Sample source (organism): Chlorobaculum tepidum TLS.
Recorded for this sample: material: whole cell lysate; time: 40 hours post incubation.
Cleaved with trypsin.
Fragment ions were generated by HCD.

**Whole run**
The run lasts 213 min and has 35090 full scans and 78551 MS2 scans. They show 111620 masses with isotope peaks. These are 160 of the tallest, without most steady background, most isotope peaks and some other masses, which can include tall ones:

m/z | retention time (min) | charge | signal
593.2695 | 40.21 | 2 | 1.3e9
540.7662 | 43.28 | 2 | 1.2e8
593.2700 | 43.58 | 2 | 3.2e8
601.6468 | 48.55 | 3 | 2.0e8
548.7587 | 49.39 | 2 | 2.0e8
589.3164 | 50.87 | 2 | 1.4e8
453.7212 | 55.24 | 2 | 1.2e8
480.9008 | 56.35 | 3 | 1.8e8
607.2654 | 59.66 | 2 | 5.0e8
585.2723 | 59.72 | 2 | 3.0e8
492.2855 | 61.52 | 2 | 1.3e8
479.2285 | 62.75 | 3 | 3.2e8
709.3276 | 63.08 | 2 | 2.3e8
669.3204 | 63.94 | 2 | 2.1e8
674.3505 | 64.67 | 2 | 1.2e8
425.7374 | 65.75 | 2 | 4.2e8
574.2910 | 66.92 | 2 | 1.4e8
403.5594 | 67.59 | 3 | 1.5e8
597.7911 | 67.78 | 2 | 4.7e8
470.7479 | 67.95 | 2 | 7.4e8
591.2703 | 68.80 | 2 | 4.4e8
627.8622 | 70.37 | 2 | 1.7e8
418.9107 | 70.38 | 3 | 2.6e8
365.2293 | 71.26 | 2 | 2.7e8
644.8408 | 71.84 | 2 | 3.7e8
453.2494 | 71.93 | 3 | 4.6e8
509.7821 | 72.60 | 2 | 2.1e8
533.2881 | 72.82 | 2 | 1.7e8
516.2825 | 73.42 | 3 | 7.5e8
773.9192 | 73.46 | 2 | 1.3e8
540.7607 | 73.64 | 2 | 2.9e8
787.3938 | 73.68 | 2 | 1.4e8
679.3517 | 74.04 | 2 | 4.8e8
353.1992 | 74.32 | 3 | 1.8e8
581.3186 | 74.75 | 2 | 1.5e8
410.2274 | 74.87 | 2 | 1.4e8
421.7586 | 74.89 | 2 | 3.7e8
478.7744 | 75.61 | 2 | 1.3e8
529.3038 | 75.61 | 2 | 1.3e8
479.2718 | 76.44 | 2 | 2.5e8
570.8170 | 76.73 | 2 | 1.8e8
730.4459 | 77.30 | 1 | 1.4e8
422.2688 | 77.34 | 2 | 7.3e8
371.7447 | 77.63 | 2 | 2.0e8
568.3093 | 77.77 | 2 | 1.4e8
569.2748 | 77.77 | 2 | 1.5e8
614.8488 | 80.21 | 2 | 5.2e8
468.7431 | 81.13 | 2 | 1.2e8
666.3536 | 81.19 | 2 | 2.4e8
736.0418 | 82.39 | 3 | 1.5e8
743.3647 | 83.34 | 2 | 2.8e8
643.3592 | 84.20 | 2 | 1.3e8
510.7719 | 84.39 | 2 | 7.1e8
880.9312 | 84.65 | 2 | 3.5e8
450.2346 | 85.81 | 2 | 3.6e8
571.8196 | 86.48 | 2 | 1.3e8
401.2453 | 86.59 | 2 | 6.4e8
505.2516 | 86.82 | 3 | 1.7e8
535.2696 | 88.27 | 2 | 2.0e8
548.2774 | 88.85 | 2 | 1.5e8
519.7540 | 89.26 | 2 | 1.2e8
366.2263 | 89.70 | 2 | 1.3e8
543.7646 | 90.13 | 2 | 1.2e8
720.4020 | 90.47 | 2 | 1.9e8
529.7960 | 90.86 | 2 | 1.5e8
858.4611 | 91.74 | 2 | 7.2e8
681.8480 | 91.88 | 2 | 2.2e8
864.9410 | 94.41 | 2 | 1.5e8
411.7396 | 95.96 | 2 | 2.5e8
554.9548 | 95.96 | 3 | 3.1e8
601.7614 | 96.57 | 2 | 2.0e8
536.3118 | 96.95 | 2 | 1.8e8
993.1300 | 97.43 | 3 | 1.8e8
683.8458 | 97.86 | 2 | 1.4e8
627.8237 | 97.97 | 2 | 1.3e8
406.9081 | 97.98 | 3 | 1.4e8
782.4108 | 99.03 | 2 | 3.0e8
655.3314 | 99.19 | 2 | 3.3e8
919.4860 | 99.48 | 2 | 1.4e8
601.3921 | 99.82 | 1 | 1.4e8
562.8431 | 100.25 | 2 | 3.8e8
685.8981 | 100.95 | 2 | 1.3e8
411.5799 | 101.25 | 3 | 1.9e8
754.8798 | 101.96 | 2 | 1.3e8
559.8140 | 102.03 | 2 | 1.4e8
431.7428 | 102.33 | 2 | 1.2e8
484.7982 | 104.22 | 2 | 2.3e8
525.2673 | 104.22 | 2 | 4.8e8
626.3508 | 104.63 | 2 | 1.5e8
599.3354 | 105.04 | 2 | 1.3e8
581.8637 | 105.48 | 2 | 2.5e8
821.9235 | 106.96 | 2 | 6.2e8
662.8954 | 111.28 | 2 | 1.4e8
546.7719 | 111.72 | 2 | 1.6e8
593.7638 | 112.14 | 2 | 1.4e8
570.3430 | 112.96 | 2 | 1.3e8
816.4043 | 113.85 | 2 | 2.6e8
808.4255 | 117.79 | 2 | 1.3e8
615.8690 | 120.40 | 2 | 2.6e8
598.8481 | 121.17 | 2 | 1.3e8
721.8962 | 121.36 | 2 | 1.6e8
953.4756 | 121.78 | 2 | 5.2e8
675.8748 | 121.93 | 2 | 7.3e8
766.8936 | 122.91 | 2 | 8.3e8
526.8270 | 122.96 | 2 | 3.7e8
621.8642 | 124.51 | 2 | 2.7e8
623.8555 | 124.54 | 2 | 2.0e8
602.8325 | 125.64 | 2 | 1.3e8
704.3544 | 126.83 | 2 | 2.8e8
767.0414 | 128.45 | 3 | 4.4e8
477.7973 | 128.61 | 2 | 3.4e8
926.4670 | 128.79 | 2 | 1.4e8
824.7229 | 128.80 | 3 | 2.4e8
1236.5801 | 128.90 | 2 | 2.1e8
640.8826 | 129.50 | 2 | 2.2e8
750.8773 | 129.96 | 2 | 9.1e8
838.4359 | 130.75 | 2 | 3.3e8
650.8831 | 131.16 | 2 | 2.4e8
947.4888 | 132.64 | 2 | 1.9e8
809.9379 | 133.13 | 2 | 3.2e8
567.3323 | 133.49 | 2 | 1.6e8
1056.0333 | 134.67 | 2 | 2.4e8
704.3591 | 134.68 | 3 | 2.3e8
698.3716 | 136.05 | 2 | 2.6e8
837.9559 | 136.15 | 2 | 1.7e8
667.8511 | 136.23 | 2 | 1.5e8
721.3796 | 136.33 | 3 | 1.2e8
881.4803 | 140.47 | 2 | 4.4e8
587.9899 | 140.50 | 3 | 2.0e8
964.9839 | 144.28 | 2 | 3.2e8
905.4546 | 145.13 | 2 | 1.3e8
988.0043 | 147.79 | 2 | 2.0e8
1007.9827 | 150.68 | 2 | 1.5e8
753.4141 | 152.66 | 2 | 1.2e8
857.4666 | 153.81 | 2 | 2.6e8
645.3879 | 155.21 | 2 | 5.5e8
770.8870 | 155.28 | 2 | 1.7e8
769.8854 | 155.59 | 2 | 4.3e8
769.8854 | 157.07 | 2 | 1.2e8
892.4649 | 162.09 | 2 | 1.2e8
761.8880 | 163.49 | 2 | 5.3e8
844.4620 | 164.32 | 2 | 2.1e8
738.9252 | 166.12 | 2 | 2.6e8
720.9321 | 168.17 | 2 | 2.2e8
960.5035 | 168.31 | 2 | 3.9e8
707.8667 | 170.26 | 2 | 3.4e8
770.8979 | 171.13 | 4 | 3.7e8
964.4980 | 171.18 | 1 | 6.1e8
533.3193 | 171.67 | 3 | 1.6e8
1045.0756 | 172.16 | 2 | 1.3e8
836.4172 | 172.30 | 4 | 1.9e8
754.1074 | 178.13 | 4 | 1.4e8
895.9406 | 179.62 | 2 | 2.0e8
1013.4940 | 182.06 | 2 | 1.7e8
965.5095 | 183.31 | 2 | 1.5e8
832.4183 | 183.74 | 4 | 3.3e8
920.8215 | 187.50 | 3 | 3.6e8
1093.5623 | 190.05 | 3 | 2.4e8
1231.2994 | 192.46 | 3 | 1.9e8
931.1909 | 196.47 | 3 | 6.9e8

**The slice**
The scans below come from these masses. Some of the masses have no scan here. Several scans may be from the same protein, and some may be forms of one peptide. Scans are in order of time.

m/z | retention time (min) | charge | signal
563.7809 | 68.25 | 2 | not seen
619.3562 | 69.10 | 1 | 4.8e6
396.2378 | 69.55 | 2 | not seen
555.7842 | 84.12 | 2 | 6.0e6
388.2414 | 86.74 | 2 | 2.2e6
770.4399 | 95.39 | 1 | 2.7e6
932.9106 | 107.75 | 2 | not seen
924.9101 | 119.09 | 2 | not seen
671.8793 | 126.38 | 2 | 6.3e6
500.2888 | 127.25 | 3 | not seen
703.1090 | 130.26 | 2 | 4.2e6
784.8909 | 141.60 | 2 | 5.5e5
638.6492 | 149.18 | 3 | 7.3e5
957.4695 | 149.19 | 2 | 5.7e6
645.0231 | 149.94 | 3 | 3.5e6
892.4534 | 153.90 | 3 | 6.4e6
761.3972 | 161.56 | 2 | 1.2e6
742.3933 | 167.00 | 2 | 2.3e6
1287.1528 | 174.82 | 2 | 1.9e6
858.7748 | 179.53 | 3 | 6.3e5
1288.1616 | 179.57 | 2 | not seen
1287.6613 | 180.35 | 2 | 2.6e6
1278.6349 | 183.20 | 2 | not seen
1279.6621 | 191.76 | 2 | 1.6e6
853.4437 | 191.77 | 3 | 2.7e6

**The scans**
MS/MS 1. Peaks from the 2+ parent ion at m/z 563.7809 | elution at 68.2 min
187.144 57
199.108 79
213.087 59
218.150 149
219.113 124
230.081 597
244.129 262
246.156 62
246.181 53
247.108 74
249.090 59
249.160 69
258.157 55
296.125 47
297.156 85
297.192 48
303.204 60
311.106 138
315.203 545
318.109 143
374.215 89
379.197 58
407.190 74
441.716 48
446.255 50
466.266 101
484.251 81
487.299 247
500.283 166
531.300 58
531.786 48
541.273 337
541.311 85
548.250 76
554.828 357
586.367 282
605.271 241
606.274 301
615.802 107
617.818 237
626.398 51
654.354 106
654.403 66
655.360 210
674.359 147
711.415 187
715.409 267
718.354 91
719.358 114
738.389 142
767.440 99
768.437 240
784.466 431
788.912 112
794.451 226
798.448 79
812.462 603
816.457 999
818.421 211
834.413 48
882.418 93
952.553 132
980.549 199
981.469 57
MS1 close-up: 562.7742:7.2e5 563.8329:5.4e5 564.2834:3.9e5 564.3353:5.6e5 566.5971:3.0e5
Ranking:
- YM[+15.9949]TEVLQAR, probability 99%
Interpreted peaks: 246.156 -> y2; 247.108 -> b2-CH4SO; 311.106 -> b2; 374.215 -> y3; 487.299 -> y4; 531.786 -> parent-CH4SO 2+; 586.367 -> y5; 715.409 -> y6; 798.448 -> y7-H2O; 816.457 -> y7
Probably mixed in: RLEAALGTPAK, charge 2, m/z 563.83; its peaks: 218.150 -> y2; 315.203 -> y3; 541.311 -> b5; 711.415 -> b7; 812.462 -> b8; 980.549 -> b10

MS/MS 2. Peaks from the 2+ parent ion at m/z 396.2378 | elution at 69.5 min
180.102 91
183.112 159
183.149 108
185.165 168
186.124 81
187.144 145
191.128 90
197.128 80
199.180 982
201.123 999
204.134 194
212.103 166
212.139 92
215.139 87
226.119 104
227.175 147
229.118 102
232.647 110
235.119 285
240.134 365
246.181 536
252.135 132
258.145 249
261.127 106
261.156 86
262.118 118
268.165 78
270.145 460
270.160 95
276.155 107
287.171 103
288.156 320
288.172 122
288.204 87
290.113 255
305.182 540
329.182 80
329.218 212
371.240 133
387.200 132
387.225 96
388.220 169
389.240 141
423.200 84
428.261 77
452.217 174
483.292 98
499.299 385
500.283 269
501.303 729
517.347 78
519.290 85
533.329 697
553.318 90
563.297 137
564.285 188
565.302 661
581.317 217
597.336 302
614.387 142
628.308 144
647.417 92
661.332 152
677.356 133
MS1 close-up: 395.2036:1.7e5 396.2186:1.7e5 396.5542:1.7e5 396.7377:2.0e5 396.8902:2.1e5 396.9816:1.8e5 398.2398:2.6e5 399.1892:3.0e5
Ranking:
- LILM[+15.9949]TGK, probability 99%
Interpreted peaks: 186.124 -> y2-H2O; 199.180 -> a2; 204.134 -> y2; 227.175 -> b2; 287.171 -> y3-H2O; 288.156 -> y3-NH3; 305.182 -> y3; 388.220 -> y4-CH4SO; 452.217 -> y4; 501.303 -> y5-CH4SO; 565.302 -> y5; 614.387 -> y6-CH4SO

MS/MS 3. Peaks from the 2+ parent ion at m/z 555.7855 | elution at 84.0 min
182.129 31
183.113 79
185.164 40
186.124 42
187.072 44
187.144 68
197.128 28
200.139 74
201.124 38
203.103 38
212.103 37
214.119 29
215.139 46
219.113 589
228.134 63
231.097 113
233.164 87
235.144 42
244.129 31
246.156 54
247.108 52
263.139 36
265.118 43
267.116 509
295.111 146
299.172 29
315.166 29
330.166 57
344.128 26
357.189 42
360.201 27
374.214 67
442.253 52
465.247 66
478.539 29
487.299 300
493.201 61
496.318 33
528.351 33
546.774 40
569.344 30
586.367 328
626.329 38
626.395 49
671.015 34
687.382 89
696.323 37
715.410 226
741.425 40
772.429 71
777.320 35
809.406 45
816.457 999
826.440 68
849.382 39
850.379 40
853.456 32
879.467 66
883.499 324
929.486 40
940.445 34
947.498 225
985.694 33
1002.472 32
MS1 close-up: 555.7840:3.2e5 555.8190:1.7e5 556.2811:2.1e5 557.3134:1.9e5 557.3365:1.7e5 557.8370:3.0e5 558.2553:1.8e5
Compared with scan 1, the neutral mass is about 15.99 Da lighter. Recurring here: that scan's y2, y3, y4, y5, y6 and y7. Moved by the same mass: scan 1's b2 to 295.111.
Ranking:
- YMTEVLQAR, probability 99%
Interpreted peaks: 203.103 -> internal TE-CO; 231.097 -> internal TE; 246.156 -> y2; 267.116 -> a2; 295.111 -> b2; 330.166 -> internal TEV; 357.189 -> y3-NH3; 374.214 -> y3; 465.247 -> y8-H2O 2+; 487.299 -> y4; 546.774 -> parent-H2O 2+; 569.344 -> y5-NH3; 586.367 -> y5; 715.410 -> y6; 816.457 -> y7; 929.486 -> y8-H2O; 947.498 -> y8

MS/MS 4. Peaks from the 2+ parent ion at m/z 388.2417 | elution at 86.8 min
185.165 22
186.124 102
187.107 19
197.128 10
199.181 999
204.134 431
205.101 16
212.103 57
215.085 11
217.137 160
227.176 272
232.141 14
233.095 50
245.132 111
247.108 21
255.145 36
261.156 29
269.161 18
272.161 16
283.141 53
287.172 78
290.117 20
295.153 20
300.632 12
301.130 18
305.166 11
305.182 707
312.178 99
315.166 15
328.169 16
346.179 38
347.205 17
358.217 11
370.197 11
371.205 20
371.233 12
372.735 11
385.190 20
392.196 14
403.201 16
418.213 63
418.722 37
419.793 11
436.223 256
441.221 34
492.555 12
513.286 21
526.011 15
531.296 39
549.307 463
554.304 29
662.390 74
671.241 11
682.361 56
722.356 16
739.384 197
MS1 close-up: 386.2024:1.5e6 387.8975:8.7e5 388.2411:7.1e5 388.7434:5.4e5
Against scan 2, this peptide measures about 15.99 Da lighter. Shared peaks include scan 2's b2, y2 and y3. Moved by the same mass: scan 2's y4 to 436.223, y5 to 549.307.
Ranking:
- LILMTGK, probability 99%
Interpreted peaks: 186.124 -> y2-H2O; 187.107 -> y2-NH3; 199.181 -> a2; 204.134 -> y2; 205.101 -> internal MT-CO; 215.085 -> internal MT-H2O; 217.137 -> internal LM-CO; 227.176 -> b2; 233.095 -> internal MT; 245.132 -> internal LM; 287.172 -> y3-H2O; 290.117 -> internal MTG; 305.182 -> y3; 328.169 -> internal LMT-H2O; 346.179 -> internal LMT; 358.217 -> internal ILM; 403.201 -> internal LMTG; 418.213 -> y4-H2O; 436.223 -> y4; 531.296 -> y5-H2O; 549.307 -> y5; 662.390 -> y6

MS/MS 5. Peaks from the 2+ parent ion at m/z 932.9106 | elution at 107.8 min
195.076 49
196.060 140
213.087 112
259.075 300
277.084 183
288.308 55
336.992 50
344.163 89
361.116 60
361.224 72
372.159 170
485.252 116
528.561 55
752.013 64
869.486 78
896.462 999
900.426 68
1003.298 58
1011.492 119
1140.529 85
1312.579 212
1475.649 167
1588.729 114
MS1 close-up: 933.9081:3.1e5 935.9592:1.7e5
Ranking:
- EM[+15.9949]LYGDEDPSQVYFR, probability 99%
Interpreted peaks: 213.087 -> b2-CH4SO; 259.075 -> b2-H2O; 277.084 -> b2; 372.159 -> b3-H2O; 485.252 -> y3; 896.462 -> y7; 1011.492 -> y8; 1140.529 -> y9; 1312.579 -> y11; 1475.649 -> y12; 1588.729 -> y13

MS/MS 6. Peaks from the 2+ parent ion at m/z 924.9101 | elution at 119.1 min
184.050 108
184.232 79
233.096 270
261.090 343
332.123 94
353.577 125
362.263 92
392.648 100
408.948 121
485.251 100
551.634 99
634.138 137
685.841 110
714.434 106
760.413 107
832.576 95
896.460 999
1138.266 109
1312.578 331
Relative to scan 5, this peptide measures about 16.00 Da lighter. Recurring here: scan 5's y3, y7 and y11. Shifted by that mass: scan 5's b2 to 261.090.
Ranking:
- EMLYGDEDPSQVYFR, probability 90%
Interpreted peaks: 233.096 -> a2; 261.090 -> b2; 485.251 -> y3; 896.460 -> y7; 1312.578 -> y11

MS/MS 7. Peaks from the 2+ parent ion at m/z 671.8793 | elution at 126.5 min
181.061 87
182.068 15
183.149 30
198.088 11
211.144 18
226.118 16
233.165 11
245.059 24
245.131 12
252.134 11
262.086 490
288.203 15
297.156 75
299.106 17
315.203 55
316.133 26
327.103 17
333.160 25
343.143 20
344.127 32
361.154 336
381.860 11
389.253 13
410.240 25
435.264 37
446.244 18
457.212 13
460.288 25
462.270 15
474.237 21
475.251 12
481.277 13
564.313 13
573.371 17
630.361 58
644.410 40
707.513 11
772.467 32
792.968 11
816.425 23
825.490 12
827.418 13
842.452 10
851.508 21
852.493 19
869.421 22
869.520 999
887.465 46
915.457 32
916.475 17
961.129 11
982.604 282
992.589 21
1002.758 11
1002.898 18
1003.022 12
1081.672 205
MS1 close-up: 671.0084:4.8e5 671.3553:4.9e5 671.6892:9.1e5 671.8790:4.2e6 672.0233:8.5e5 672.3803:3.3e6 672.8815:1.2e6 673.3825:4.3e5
Ranking:
- NM[+15.9949]VLPQALATLR, probability 99%
Interpreted peaks: 183.149 -> internal LP-CO; 198.088 -> b2-CH4SO; 211.144 -> internal LP; 226.118 -> internal PQ; 245.059 -> b2-NH3; 262.086 -> b2; 288.203 -> y2; 297.156 -> b3-CH4SO; 333.160 -> a3; 343.143 -> b3-H2O; 344.127 -> b3-NH3; 361.154 -> b3; 389.253 -> y3; 410.240 -> b4-CH4SO; 435.264 -> y8 2+; 446.244 -> a4; 457.212 -> b4-NH3; 460.288 -> y4; 474.237 -> b4; 481.277 -> internal PQALA; 573.371 -> y5; 644.410 -> y6; 772.467 -> y7; 851.508 -> y8-H2O; 852.493 -> y8-NH3; 869.520 -> y8; 982.604 -> y9; 1081.672 -> y10
Probably mixed in: IMKDIEANPLAADPAFPAK, charge 3, m/z 671.36; its peaks: 245.131 -> b2; 315.203 -> y3; 462.270 -> y4; 630.361 -> y6; 816.425 -> y8; 887.465 -> y9; 915.457 -> b8

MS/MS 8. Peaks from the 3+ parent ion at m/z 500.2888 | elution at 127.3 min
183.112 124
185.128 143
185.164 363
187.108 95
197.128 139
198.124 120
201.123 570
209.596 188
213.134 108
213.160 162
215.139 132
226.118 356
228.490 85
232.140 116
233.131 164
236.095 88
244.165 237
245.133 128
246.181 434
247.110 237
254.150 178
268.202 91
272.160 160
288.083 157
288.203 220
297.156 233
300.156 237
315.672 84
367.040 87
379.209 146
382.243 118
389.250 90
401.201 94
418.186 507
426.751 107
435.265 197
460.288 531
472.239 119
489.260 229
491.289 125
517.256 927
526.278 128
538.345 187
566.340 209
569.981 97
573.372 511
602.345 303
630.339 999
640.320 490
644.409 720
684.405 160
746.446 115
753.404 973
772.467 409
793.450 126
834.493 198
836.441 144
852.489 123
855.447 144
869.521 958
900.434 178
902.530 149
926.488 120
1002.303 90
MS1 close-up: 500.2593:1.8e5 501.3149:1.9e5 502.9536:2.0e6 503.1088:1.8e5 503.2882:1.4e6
Compared with scan 7, this peptide measures about 156.10 Da heavier. Recurring here: scan 7's y2, y3, y4, y5, y6, y7, y8 and y8 2+. Moved by the same mass: that scan's b2 to 418.186 (b3 here), b3 to 517.256 (b4 here), b4 to 630.339 (b5 here).
Ranking:
- RNM[+15.9949]VLPQALATLR, probability 99%
Interpreted peaks: 185.128 -> internal AL; 185.164 -> internal VL-CO; 197.128 -> internal TL-H2O; 198.124 -> internal PQ-CO; 209.596 -> b3 2+; 213.160 -> internal VL; 215.139 -> internal TL; 226.118 -> internal PQ; 247.110 -> internal M[+15.9949]V; 288.203 -> y2; 297.156 -> internal PQA; 315.672 -> b5 2+; 389.250 -> y3; 418.186 -> b3; 426.751 -> y8-NH3 2+; 435.265 -> y8 2+; 460.288 -> y4; 489.260 -> a4; 517.256 -> b4; 566.340 -> b5-CH4SO; 573.372 -> y5; 602.345 -> a5; 630.339 -> b5; 644.409 -> y6; 772.467 -> y7; 852.489 -> y8-NH3; 855.447 -> b7; 869.521 -> y8; 926.488 -> b8

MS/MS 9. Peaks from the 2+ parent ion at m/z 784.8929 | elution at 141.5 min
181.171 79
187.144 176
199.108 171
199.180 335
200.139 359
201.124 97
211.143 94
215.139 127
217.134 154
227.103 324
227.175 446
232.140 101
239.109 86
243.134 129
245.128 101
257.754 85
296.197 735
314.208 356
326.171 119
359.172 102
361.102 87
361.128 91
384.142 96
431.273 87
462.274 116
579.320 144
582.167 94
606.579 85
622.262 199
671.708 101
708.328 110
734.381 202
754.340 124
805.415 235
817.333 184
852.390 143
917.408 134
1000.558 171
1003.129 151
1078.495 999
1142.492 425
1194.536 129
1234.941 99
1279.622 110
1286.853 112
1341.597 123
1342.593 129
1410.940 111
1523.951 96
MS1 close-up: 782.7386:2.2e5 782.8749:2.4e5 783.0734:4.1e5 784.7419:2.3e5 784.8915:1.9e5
Ranking:
- LLSIPEVGGW[+31.9898]YM[+15.9949]R, probability 35%
Interpreted peaks: 199.180 -> a2; 227.175 -> b2; 296.197 -> b3-H2O; 314.208 -> b3; 326.171 -> internal PEV; 817.333 -> y6; 1078.495 -> y9-CH4SO; 1142.492 -> y9; 1342.593 -> y11

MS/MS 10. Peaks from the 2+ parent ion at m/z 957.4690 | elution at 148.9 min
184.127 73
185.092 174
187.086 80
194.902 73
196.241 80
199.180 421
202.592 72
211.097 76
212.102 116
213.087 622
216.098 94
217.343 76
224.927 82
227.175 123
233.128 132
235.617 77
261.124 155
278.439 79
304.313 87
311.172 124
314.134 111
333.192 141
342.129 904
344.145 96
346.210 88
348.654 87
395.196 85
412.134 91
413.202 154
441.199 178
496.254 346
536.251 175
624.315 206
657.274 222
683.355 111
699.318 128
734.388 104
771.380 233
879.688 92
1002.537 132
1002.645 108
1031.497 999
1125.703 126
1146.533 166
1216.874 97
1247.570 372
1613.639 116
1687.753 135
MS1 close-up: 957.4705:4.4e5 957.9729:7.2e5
Ranking:
- IIPDEVTDPYFQYWK, probability 99%
Interpreted peaks: 199.180 -> a2; 227.175 -> b2; 314.134 -> internal TDP; 333.192 -> y2; 342.129 -> internal PDE; 344.145 -> internal DEV; 413.202 -> internal VTDP; 441.199 -> internal PDEV; 496.254 -> y3; 536.251 -> internal PYFQ; 624.315 -> y4; 657.274 -> internal PDEVTD; 771.380 -> y5; 1031.497 -> y7; 1146.533 -> y8; 1247.570 -> y9; 1687.753 -> y13

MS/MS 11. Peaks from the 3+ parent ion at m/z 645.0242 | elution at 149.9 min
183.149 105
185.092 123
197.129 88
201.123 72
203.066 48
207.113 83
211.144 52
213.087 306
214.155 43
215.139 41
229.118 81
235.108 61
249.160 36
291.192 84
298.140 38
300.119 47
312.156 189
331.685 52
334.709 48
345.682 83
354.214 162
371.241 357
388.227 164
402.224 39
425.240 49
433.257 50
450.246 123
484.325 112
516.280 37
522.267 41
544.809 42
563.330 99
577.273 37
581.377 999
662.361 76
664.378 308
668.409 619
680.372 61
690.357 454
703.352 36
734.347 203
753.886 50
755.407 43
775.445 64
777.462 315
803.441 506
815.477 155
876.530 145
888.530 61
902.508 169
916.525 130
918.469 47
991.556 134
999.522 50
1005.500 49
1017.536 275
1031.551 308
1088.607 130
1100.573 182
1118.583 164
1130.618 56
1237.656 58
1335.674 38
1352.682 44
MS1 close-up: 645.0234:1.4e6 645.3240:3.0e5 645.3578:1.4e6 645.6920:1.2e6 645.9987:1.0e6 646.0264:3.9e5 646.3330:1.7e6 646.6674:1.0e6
Ranking:
- LYRQEIIDSFSPLPVR, probability 99%
Interpreted peaks: 183.149 -> internal PL-CO; 185.092 -> internal SP; 197.129 -> internal PV; 201.123 -> internal ID-CO; 203.066 -> internal DS; 207.113 -> internal SF-CO; 211.144 -> internal PL; 229.118 -> internal ID; 235.108 -> internal SF; 249.160 -> a2; 291.192 -> y5 2+; 334.709 -> y6 2+; 345.682 -> b5 2+; 354.214 -> y3-NH3; 371.241 -> y3; 402.224 -> b6 2+; 433.257 -> b3; 484.325 -> y4; 516.280 -> b8 2+; 577.273 -> internal YRQE; 581.377 -> y5; 662.361 -> a5; 668.409 -> y6; 690.357 -> b5; 775.445 -> a6; 803.441 -> b6; 815.477 -> y7; 888.530 -> a7; 902.508 -> y8; 916.525 -> b7; 999.522 -> y9-H2O; 1017.536 -> y9; 1031.551 -> b8; 1100.573 -> b9-H2O; 1118.583 -> b9; 1130.618 -> y10; 1352.682 -> b11

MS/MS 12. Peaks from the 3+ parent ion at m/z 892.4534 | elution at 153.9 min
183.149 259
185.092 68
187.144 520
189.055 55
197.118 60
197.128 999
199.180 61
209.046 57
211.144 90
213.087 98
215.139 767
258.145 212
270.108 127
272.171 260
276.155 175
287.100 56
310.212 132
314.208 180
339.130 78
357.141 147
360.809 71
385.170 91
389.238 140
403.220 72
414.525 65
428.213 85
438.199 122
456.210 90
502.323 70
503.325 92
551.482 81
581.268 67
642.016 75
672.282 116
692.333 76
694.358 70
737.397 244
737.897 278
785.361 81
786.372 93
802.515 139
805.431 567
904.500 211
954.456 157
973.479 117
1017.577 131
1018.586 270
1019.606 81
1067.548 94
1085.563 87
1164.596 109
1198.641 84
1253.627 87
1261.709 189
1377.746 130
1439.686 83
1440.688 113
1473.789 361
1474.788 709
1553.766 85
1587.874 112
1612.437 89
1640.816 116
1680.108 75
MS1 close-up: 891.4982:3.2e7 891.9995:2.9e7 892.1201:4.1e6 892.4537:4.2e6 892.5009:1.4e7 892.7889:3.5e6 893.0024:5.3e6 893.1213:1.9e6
Ranking:
- TLVLSTDPAHSLADSFDVPLGHEPR selected as M+1, probability 90%
Interpreted peaks: 187.144 -> a2; 197.128 -> b2-H2O; 215.139 -> b2; 272.171 -> y2; 310.212 -> internal VPL; 314.208 -> b3; 385.170 -> internal TDPA; 403.220 -> y7 2+; 805.431 -> y7; 904.500 -> y8; 1253.627 -> y11; 1439.686 -> y13; 1440.688 -> y13 13C

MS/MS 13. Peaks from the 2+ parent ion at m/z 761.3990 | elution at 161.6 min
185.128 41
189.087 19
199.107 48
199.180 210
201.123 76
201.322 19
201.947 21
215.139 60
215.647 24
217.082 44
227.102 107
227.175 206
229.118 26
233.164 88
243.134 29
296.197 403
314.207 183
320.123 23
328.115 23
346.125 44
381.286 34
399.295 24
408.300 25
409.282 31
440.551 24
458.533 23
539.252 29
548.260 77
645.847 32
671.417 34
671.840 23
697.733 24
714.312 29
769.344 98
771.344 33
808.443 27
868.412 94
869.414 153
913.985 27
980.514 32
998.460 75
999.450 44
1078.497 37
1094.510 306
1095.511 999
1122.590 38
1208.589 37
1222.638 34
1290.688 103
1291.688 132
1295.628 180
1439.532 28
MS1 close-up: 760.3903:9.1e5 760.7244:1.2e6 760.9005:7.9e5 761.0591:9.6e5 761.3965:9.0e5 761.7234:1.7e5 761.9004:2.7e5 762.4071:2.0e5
Ranking:
- LLSIPEVGGWYMR selected as M+1, probability 80%
Interpreted peaks: 199.180 -> a2; 227.175 -> b2; 296.197 -> b3-H2O; 314.207 -> b3; 409.282 -> b4-H2O; 769.344 -> y6; 868.412 -> y7; 869.414 -> y7 13C; 1094.510 -> y9; 1095.511 -> y9 13C

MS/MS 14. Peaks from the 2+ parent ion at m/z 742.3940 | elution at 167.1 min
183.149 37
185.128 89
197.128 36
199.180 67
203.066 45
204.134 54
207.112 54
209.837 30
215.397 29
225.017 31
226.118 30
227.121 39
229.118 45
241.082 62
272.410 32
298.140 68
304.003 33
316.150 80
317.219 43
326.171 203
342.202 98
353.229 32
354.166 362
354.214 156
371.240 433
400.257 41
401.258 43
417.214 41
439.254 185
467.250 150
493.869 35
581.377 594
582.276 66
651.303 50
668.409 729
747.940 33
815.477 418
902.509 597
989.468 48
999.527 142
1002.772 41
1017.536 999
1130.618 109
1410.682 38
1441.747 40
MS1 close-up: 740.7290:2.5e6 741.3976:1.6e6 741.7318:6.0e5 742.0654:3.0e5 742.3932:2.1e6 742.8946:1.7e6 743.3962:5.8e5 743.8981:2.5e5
Compared with scan 11, this peptide measures about 449.28 Da lighter. The peaks in common include that scan's y3, y5, y6, y7, y8, y9 and y10. Shifted by that mass: scan 11's b5 to 241.082 (b2 here), b6 to 354.166 (b3 here), b7 to 467.250 (b4 here), b8 to 582.276 (b5 here).
Ranking:
- [-17.0265]-QEIIDSFSPLPVR, probability 99%
Interpreted peaks: 197.128 -> internal PV; 203.066 -> internal DS; 229.118 -> internal ID; 241.082 -> b2; 298.140 -> internal IDS-H2O; 316.150 -> internal IDS; 326.171 -> a3; 342.202 -> internal IID; 353.229 -> y3-H2O; 354.166 -> b3; 354.214 -> y3-NH3; 371.240 -> y3; 439.254 -> a4; 467.250 -> b4; 581.377 -> y5; 582.276 -> b5; 651.303 -> b6-H2O; 668.409 -> y6; 815.477 -> y7; 902.509 -> y8; 999.527 -> y9-H2O; 1017.536 -> y9; 1130.618 -> y10

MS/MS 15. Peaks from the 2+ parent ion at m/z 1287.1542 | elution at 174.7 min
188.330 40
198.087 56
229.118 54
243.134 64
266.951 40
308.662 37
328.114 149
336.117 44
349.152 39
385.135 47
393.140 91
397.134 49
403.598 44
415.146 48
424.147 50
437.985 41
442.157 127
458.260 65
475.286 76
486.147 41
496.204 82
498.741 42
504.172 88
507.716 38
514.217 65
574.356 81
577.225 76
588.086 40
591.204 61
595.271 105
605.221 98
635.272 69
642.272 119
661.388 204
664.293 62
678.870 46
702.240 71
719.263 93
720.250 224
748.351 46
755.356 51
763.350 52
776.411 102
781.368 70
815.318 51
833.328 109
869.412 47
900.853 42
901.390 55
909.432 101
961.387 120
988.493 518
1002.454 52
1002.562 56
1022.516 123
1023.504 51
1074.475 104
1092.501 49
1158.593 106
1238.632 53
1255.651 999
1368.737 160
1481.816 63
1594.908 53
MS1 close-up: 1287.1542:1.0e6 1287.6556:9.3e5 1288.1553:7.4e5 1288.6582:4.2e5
Ranking:
- QSEGGYDLELLLPGLPDDSVQLSK, probability 90%
Interpreted peaks: 198.087 -> b2-H2O; 229.118 -> internal DL; 243.134 -> internal LE; 328.114 -> b3-NH3; 336.117 -> internal GYD; 385.135 -> b4-NH3; 393.140 -> internal GGYD; 415.146 -> internal PDDS; 442.157 -> b5-NH3; 458.260 -> y4-NH3; 475.286 -> y4; 514.217 -> internal PDDSV; 574.356 -> y5; 595.271 -> internal PGLPDD; 605.221 -> b6-NH3; 642.272 -> internal PDDSVQ; 661.388 -> y6; 719.263 -> b7-H2O; 720.250 -> b7-NH3; 776.411 -> y7; 833.328 -> b8-NH3; 961.387 -> b9-H2O; 988.493 -> y9; 1074.475 -> b10-H2O; 1158.593 -> y11; 1238.632 -> y12-NH3; 1255.651 -> y12; 1368.737 -> y13; 1481.816 -> y14; 1594.908 -> y15

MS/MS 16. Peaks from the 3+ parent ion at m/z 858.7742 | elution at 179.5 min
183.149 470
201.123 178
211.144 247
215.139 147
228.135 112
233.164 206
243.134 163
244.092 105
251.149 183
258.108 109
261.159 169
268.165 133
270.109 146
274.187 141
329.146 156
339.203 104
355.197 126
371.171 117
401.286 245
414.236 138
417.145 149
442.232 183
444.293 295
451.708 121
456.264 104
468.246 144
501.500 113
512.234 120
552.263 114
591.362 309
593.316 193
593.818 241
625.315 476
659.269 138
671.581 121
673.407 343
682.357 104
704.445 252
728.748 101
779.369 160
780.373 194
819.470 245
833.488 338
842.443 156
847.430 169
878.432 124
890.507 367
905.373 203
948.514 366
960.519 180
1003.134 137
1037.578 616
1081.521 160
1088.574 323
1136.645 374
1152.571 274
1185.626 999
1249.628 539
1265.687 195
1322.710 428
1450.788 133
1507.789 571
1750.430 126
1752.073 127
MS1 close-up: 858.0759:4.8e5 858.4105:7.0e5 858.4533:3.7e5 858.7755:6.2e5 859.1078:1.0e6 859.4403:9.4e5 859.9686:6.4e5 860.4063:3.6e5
Ranking:
- GLDGVQAEELSILPGM[+15.9949]DEIFGLVR, probability 90%
Interpreted peaks: 268.165 -> internal LPG; 274.187 -> y2; 329.146 -> internal QAE; 414.236 -> a5; 417.145 -> internal PGM[+15.9949]D; 442.232 -> b5; 444.293 -> y4; 591.362 -> y5; 593.316 -> y11-CH4SO 2+; 593.818 -> y11-CH4SO 2+ 13C; 625.315 -> y11 2+; 659.269 -> internal PGM[+15.9949]DEI; 704.445 -> y6; 833.488 -> y7; 948.514 -> y8; 1081.521 -> b11-H2O; 1088.574 -> y10-CH4SO; 1152.571 -> y10; 1185.626 -> y11-CH4SO; 1249.628 -> y11

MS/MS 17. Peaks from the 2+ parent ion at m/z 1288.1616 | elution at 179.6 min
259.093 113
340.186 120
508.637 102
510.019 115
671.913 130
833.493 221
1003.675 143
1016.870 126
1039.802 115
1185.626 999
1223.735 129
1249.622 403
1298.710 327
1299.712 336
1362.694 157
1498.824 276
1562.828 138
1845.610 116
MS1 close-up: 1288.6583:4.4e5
Ranking:
- GLDGVQAEELSILPGM[+15.9949]DEIFGLVR selected as M+1, probability 45%
- GLDGVQAEELSILP[+15.9949]GMDEIFGLVR selected as M+1, probability 10%
Interpreted peaks under the best match: 833.493 -> y7; 1185.626 -> y11-CH4SO; 1249.622 -> y11; 1298.710 -> y12-CH4SO; 1299.712 -> y12-CH4SO 13C; 1362.694 -> y12; 1498.824 -> y14-CH4SO; 1562.828 -> y14

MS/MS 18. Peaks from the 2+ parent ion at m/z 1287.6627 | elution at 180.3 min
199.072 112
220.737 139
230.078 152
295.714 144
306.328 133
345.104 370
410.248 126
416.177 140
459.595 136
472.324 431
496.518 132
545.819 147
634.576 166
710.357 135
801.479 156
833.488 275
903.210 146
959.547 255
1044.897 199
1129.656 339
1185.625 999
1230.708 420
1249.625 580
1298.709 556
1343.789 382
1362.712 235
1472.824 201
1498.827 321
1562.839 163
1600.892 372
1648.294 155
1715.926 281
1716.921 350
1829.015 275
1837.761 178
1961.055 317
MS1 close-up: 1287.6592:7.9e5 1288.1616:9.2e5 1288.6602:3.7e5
Ranking:
- GINDDVMIDGAEITGLGTLTDIAIR selected as M+1, probability 90%
Interpreted peaks: 345.104 -> internal NDD; 472.324 -> y4; 801.479 -> y7; 959.547 -> y9; 1129.656 -> y11; 1230.708 -> y12; 1249.625 -> y24-H2O 2+; 1343.789 -> y13; 1472.824 -> y14; 1600.892 -> y16; 1715.926 -> y17; 1716.921 -> y17 13C; 1829.015 -> y18

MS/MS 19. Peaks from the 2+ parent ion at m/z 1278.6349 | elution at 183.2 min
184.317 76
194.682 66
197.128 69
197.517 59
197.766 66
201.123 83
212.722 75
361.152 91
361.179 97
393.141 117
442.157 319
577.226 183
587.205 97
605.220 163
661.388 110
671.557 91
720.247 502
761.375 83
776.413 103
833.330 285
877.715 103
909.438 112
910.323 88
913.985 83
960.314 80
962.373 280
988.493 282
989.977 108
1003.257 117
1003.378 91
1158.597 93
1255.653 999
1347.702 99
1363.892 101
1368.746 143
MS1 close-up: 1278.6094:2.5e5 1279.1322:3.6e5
Against scan 15, the neutral mass is about 17.04 Da lighter. Recurring here: that scan's y6, y7, y9, y11, y12 and y13.
Ranking:
- [-17.0265]-QSEGGYDLELLLPGLPDDSVQLSK, probability 90%
Interpreted peaks: 201.123 -> internal LS; 393.141 -> internal GGYD; 442.157 -> b5; 577.226 -> a6; 587.205 -> b6-H2O; 605.220 -> b6; 661.388 -> y6; 720.247 -> b7; 776.413 -> y7; 833.330 -> b8; 962.373 -> b9; 988.493 -> y9; 1158.597 -> y11; 1255.653 -> y12; 1368.746 -> y13

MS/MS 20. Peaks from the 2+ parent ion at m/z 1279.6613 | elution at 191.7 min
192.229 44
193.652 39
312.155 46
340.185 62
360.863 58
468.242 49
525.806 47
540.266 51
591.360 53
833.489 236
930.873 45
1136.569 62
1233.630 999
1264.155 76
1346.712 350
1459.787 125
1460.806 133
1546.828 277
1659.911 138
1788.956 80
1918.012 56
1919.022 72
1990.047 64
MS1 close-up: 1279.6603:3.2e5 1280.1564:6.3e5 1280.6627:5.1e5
Against scan 16, this peptide measures about 15.99 Da lighter. The peaks in common include scan 16's y5 and y7. Shifted by that mass: scan 16's y10 to 1136.569, y11 to 1233.630.
Ranking:
- GLDGVQAEELSILPGMDEIFGLVR, probability 90%
Interpreted peaks: 591.360 -> y5; 833.489 -> y7; 1136.569 -> y10; 1233.630 -> y11; 1346.712 -> y12; 1459.787 -> y13; 1546.828 -> y14; 1659.911 -> y15; 1788.956 -> y16; 1918.012 -> y17; 1919.022 -> y17 13C

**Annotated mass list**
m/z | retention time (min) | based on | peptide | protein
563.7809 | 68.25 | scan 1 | YM[+15.9949]TEVLQAR | arsenite-transporting ATPase (Q8KAT5)
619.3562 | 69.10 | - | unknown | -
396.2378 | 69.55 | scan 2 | LILM[+15.9949]TGK | arsenite-transporting ATPase (Q8KAT5)
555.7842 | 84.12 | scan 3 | YMTEVLQAR | arsenite-transporting ATPase (Q8KAT5)
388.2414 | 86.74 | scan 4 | LILMTGK | arsenite-transporting ATPase (Q8KAT5)
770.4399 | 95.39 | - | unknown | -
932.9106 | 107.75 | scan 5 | EM[+15.9949]LYGDEDPSQVYFR | arsenite-transporting ATPase (Q8KAT5)
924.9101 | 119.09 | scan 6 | EMLYGDEDPSQVYFR | arsenite-transporting ATPase (Q8KAT5)
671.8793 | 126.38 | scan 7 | NM[+15.9949]VLPQALATLR | arsenite-transporting ATPase (Q8KAT5)
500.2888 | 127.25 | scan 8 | RNM[+15.9949]VLPQALATLR | arsenite-transporting ATPase (Q8KAT5)
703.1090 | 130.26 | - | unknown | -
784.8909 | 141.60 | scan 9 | LLSIPEVGGW[+31.9898]YM[+15.9949]R (only a guess) | arsenite-transporting ATPase (Q8KAT5), if the peptide is right
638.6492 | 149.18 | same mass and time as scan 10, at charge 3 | IIPDEVTDPYFQYWK | arsenite-transporting ATPase (Q8KAT5)
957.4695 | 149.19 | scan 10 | IIPDEVTDPYFQYWK | arsenite-transporting ATPase (Q8KAT5)
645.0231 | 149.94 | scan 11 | LYRQEIIDSFSPLPVR | arsenite-transporting ATPase (Q8KAT5)
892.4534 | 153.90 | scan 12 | TLVLSTDPAHSLADSFDVPLGHEPR selected as M+1 | arsenite-transporting ATPase (Q8KAT5)
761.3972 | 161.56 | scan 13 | LLSIPEVGGWYMR selected as M+1 (uncertain) | arsenite-transporting ATPase (Q8KAT5), if the peptide is right
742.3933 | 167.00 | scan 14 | [-17.0265]-QEIIDSFSPLPVR | arsenite-transporting ATPase (Q8KAT5)
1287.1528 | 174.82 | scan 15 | QSEGGYDLELLLPGLPDDSVQLSK | arsenite-transporting ATPase (Q8KAT5)
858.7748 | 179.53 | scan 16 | GLDGVQAEELSILPGM[+15.9949]DEIFGLVR | arsenite-transporting ATPase (Q8KAT5)
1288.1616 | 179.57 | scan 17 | GLDGVQAEELSILPGM[+15.9949]DEIFGLVR selected as M+1 (only a guess) | arsenite-transporting ATPase (Q8KAT5), if the peptide is right
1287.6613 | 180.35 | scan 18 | GINDDVMIDGAEITGLGTLTDIAIR selected as M+1 | dsrE
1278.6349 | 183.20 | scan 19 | [-17.0265]-QSEGGYDLELLLPGLPDDSVQLSK | arsenite-transporting ATPase (Q8KAT5)
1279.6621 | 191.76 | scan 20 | GLDGVQAEELSILPGMDEIFGLVR | arsenite-transporting ATPase (Q8KAT5)
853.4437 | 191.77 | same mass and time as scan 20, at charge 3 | GLDGVQAEELSILPGMDEIFGLVR | arsenite-transporting ATPase (Q8KAT5)

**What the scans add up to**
- Scans 1, 2, 3, 4, 5, 6, 7, 8, 10, 11, 12, 14, 15, 16, 19 and 20: 11 peptides of arsenite-transporting ATPase (CT2070, Q8KAT5). These scans cover residues 3-9, 32-56, 83-115, 249-263, 268-283, 303-317, 325-348 and 362-374 of its 394 residues. Scans 9, 13 and 17 may belong here too.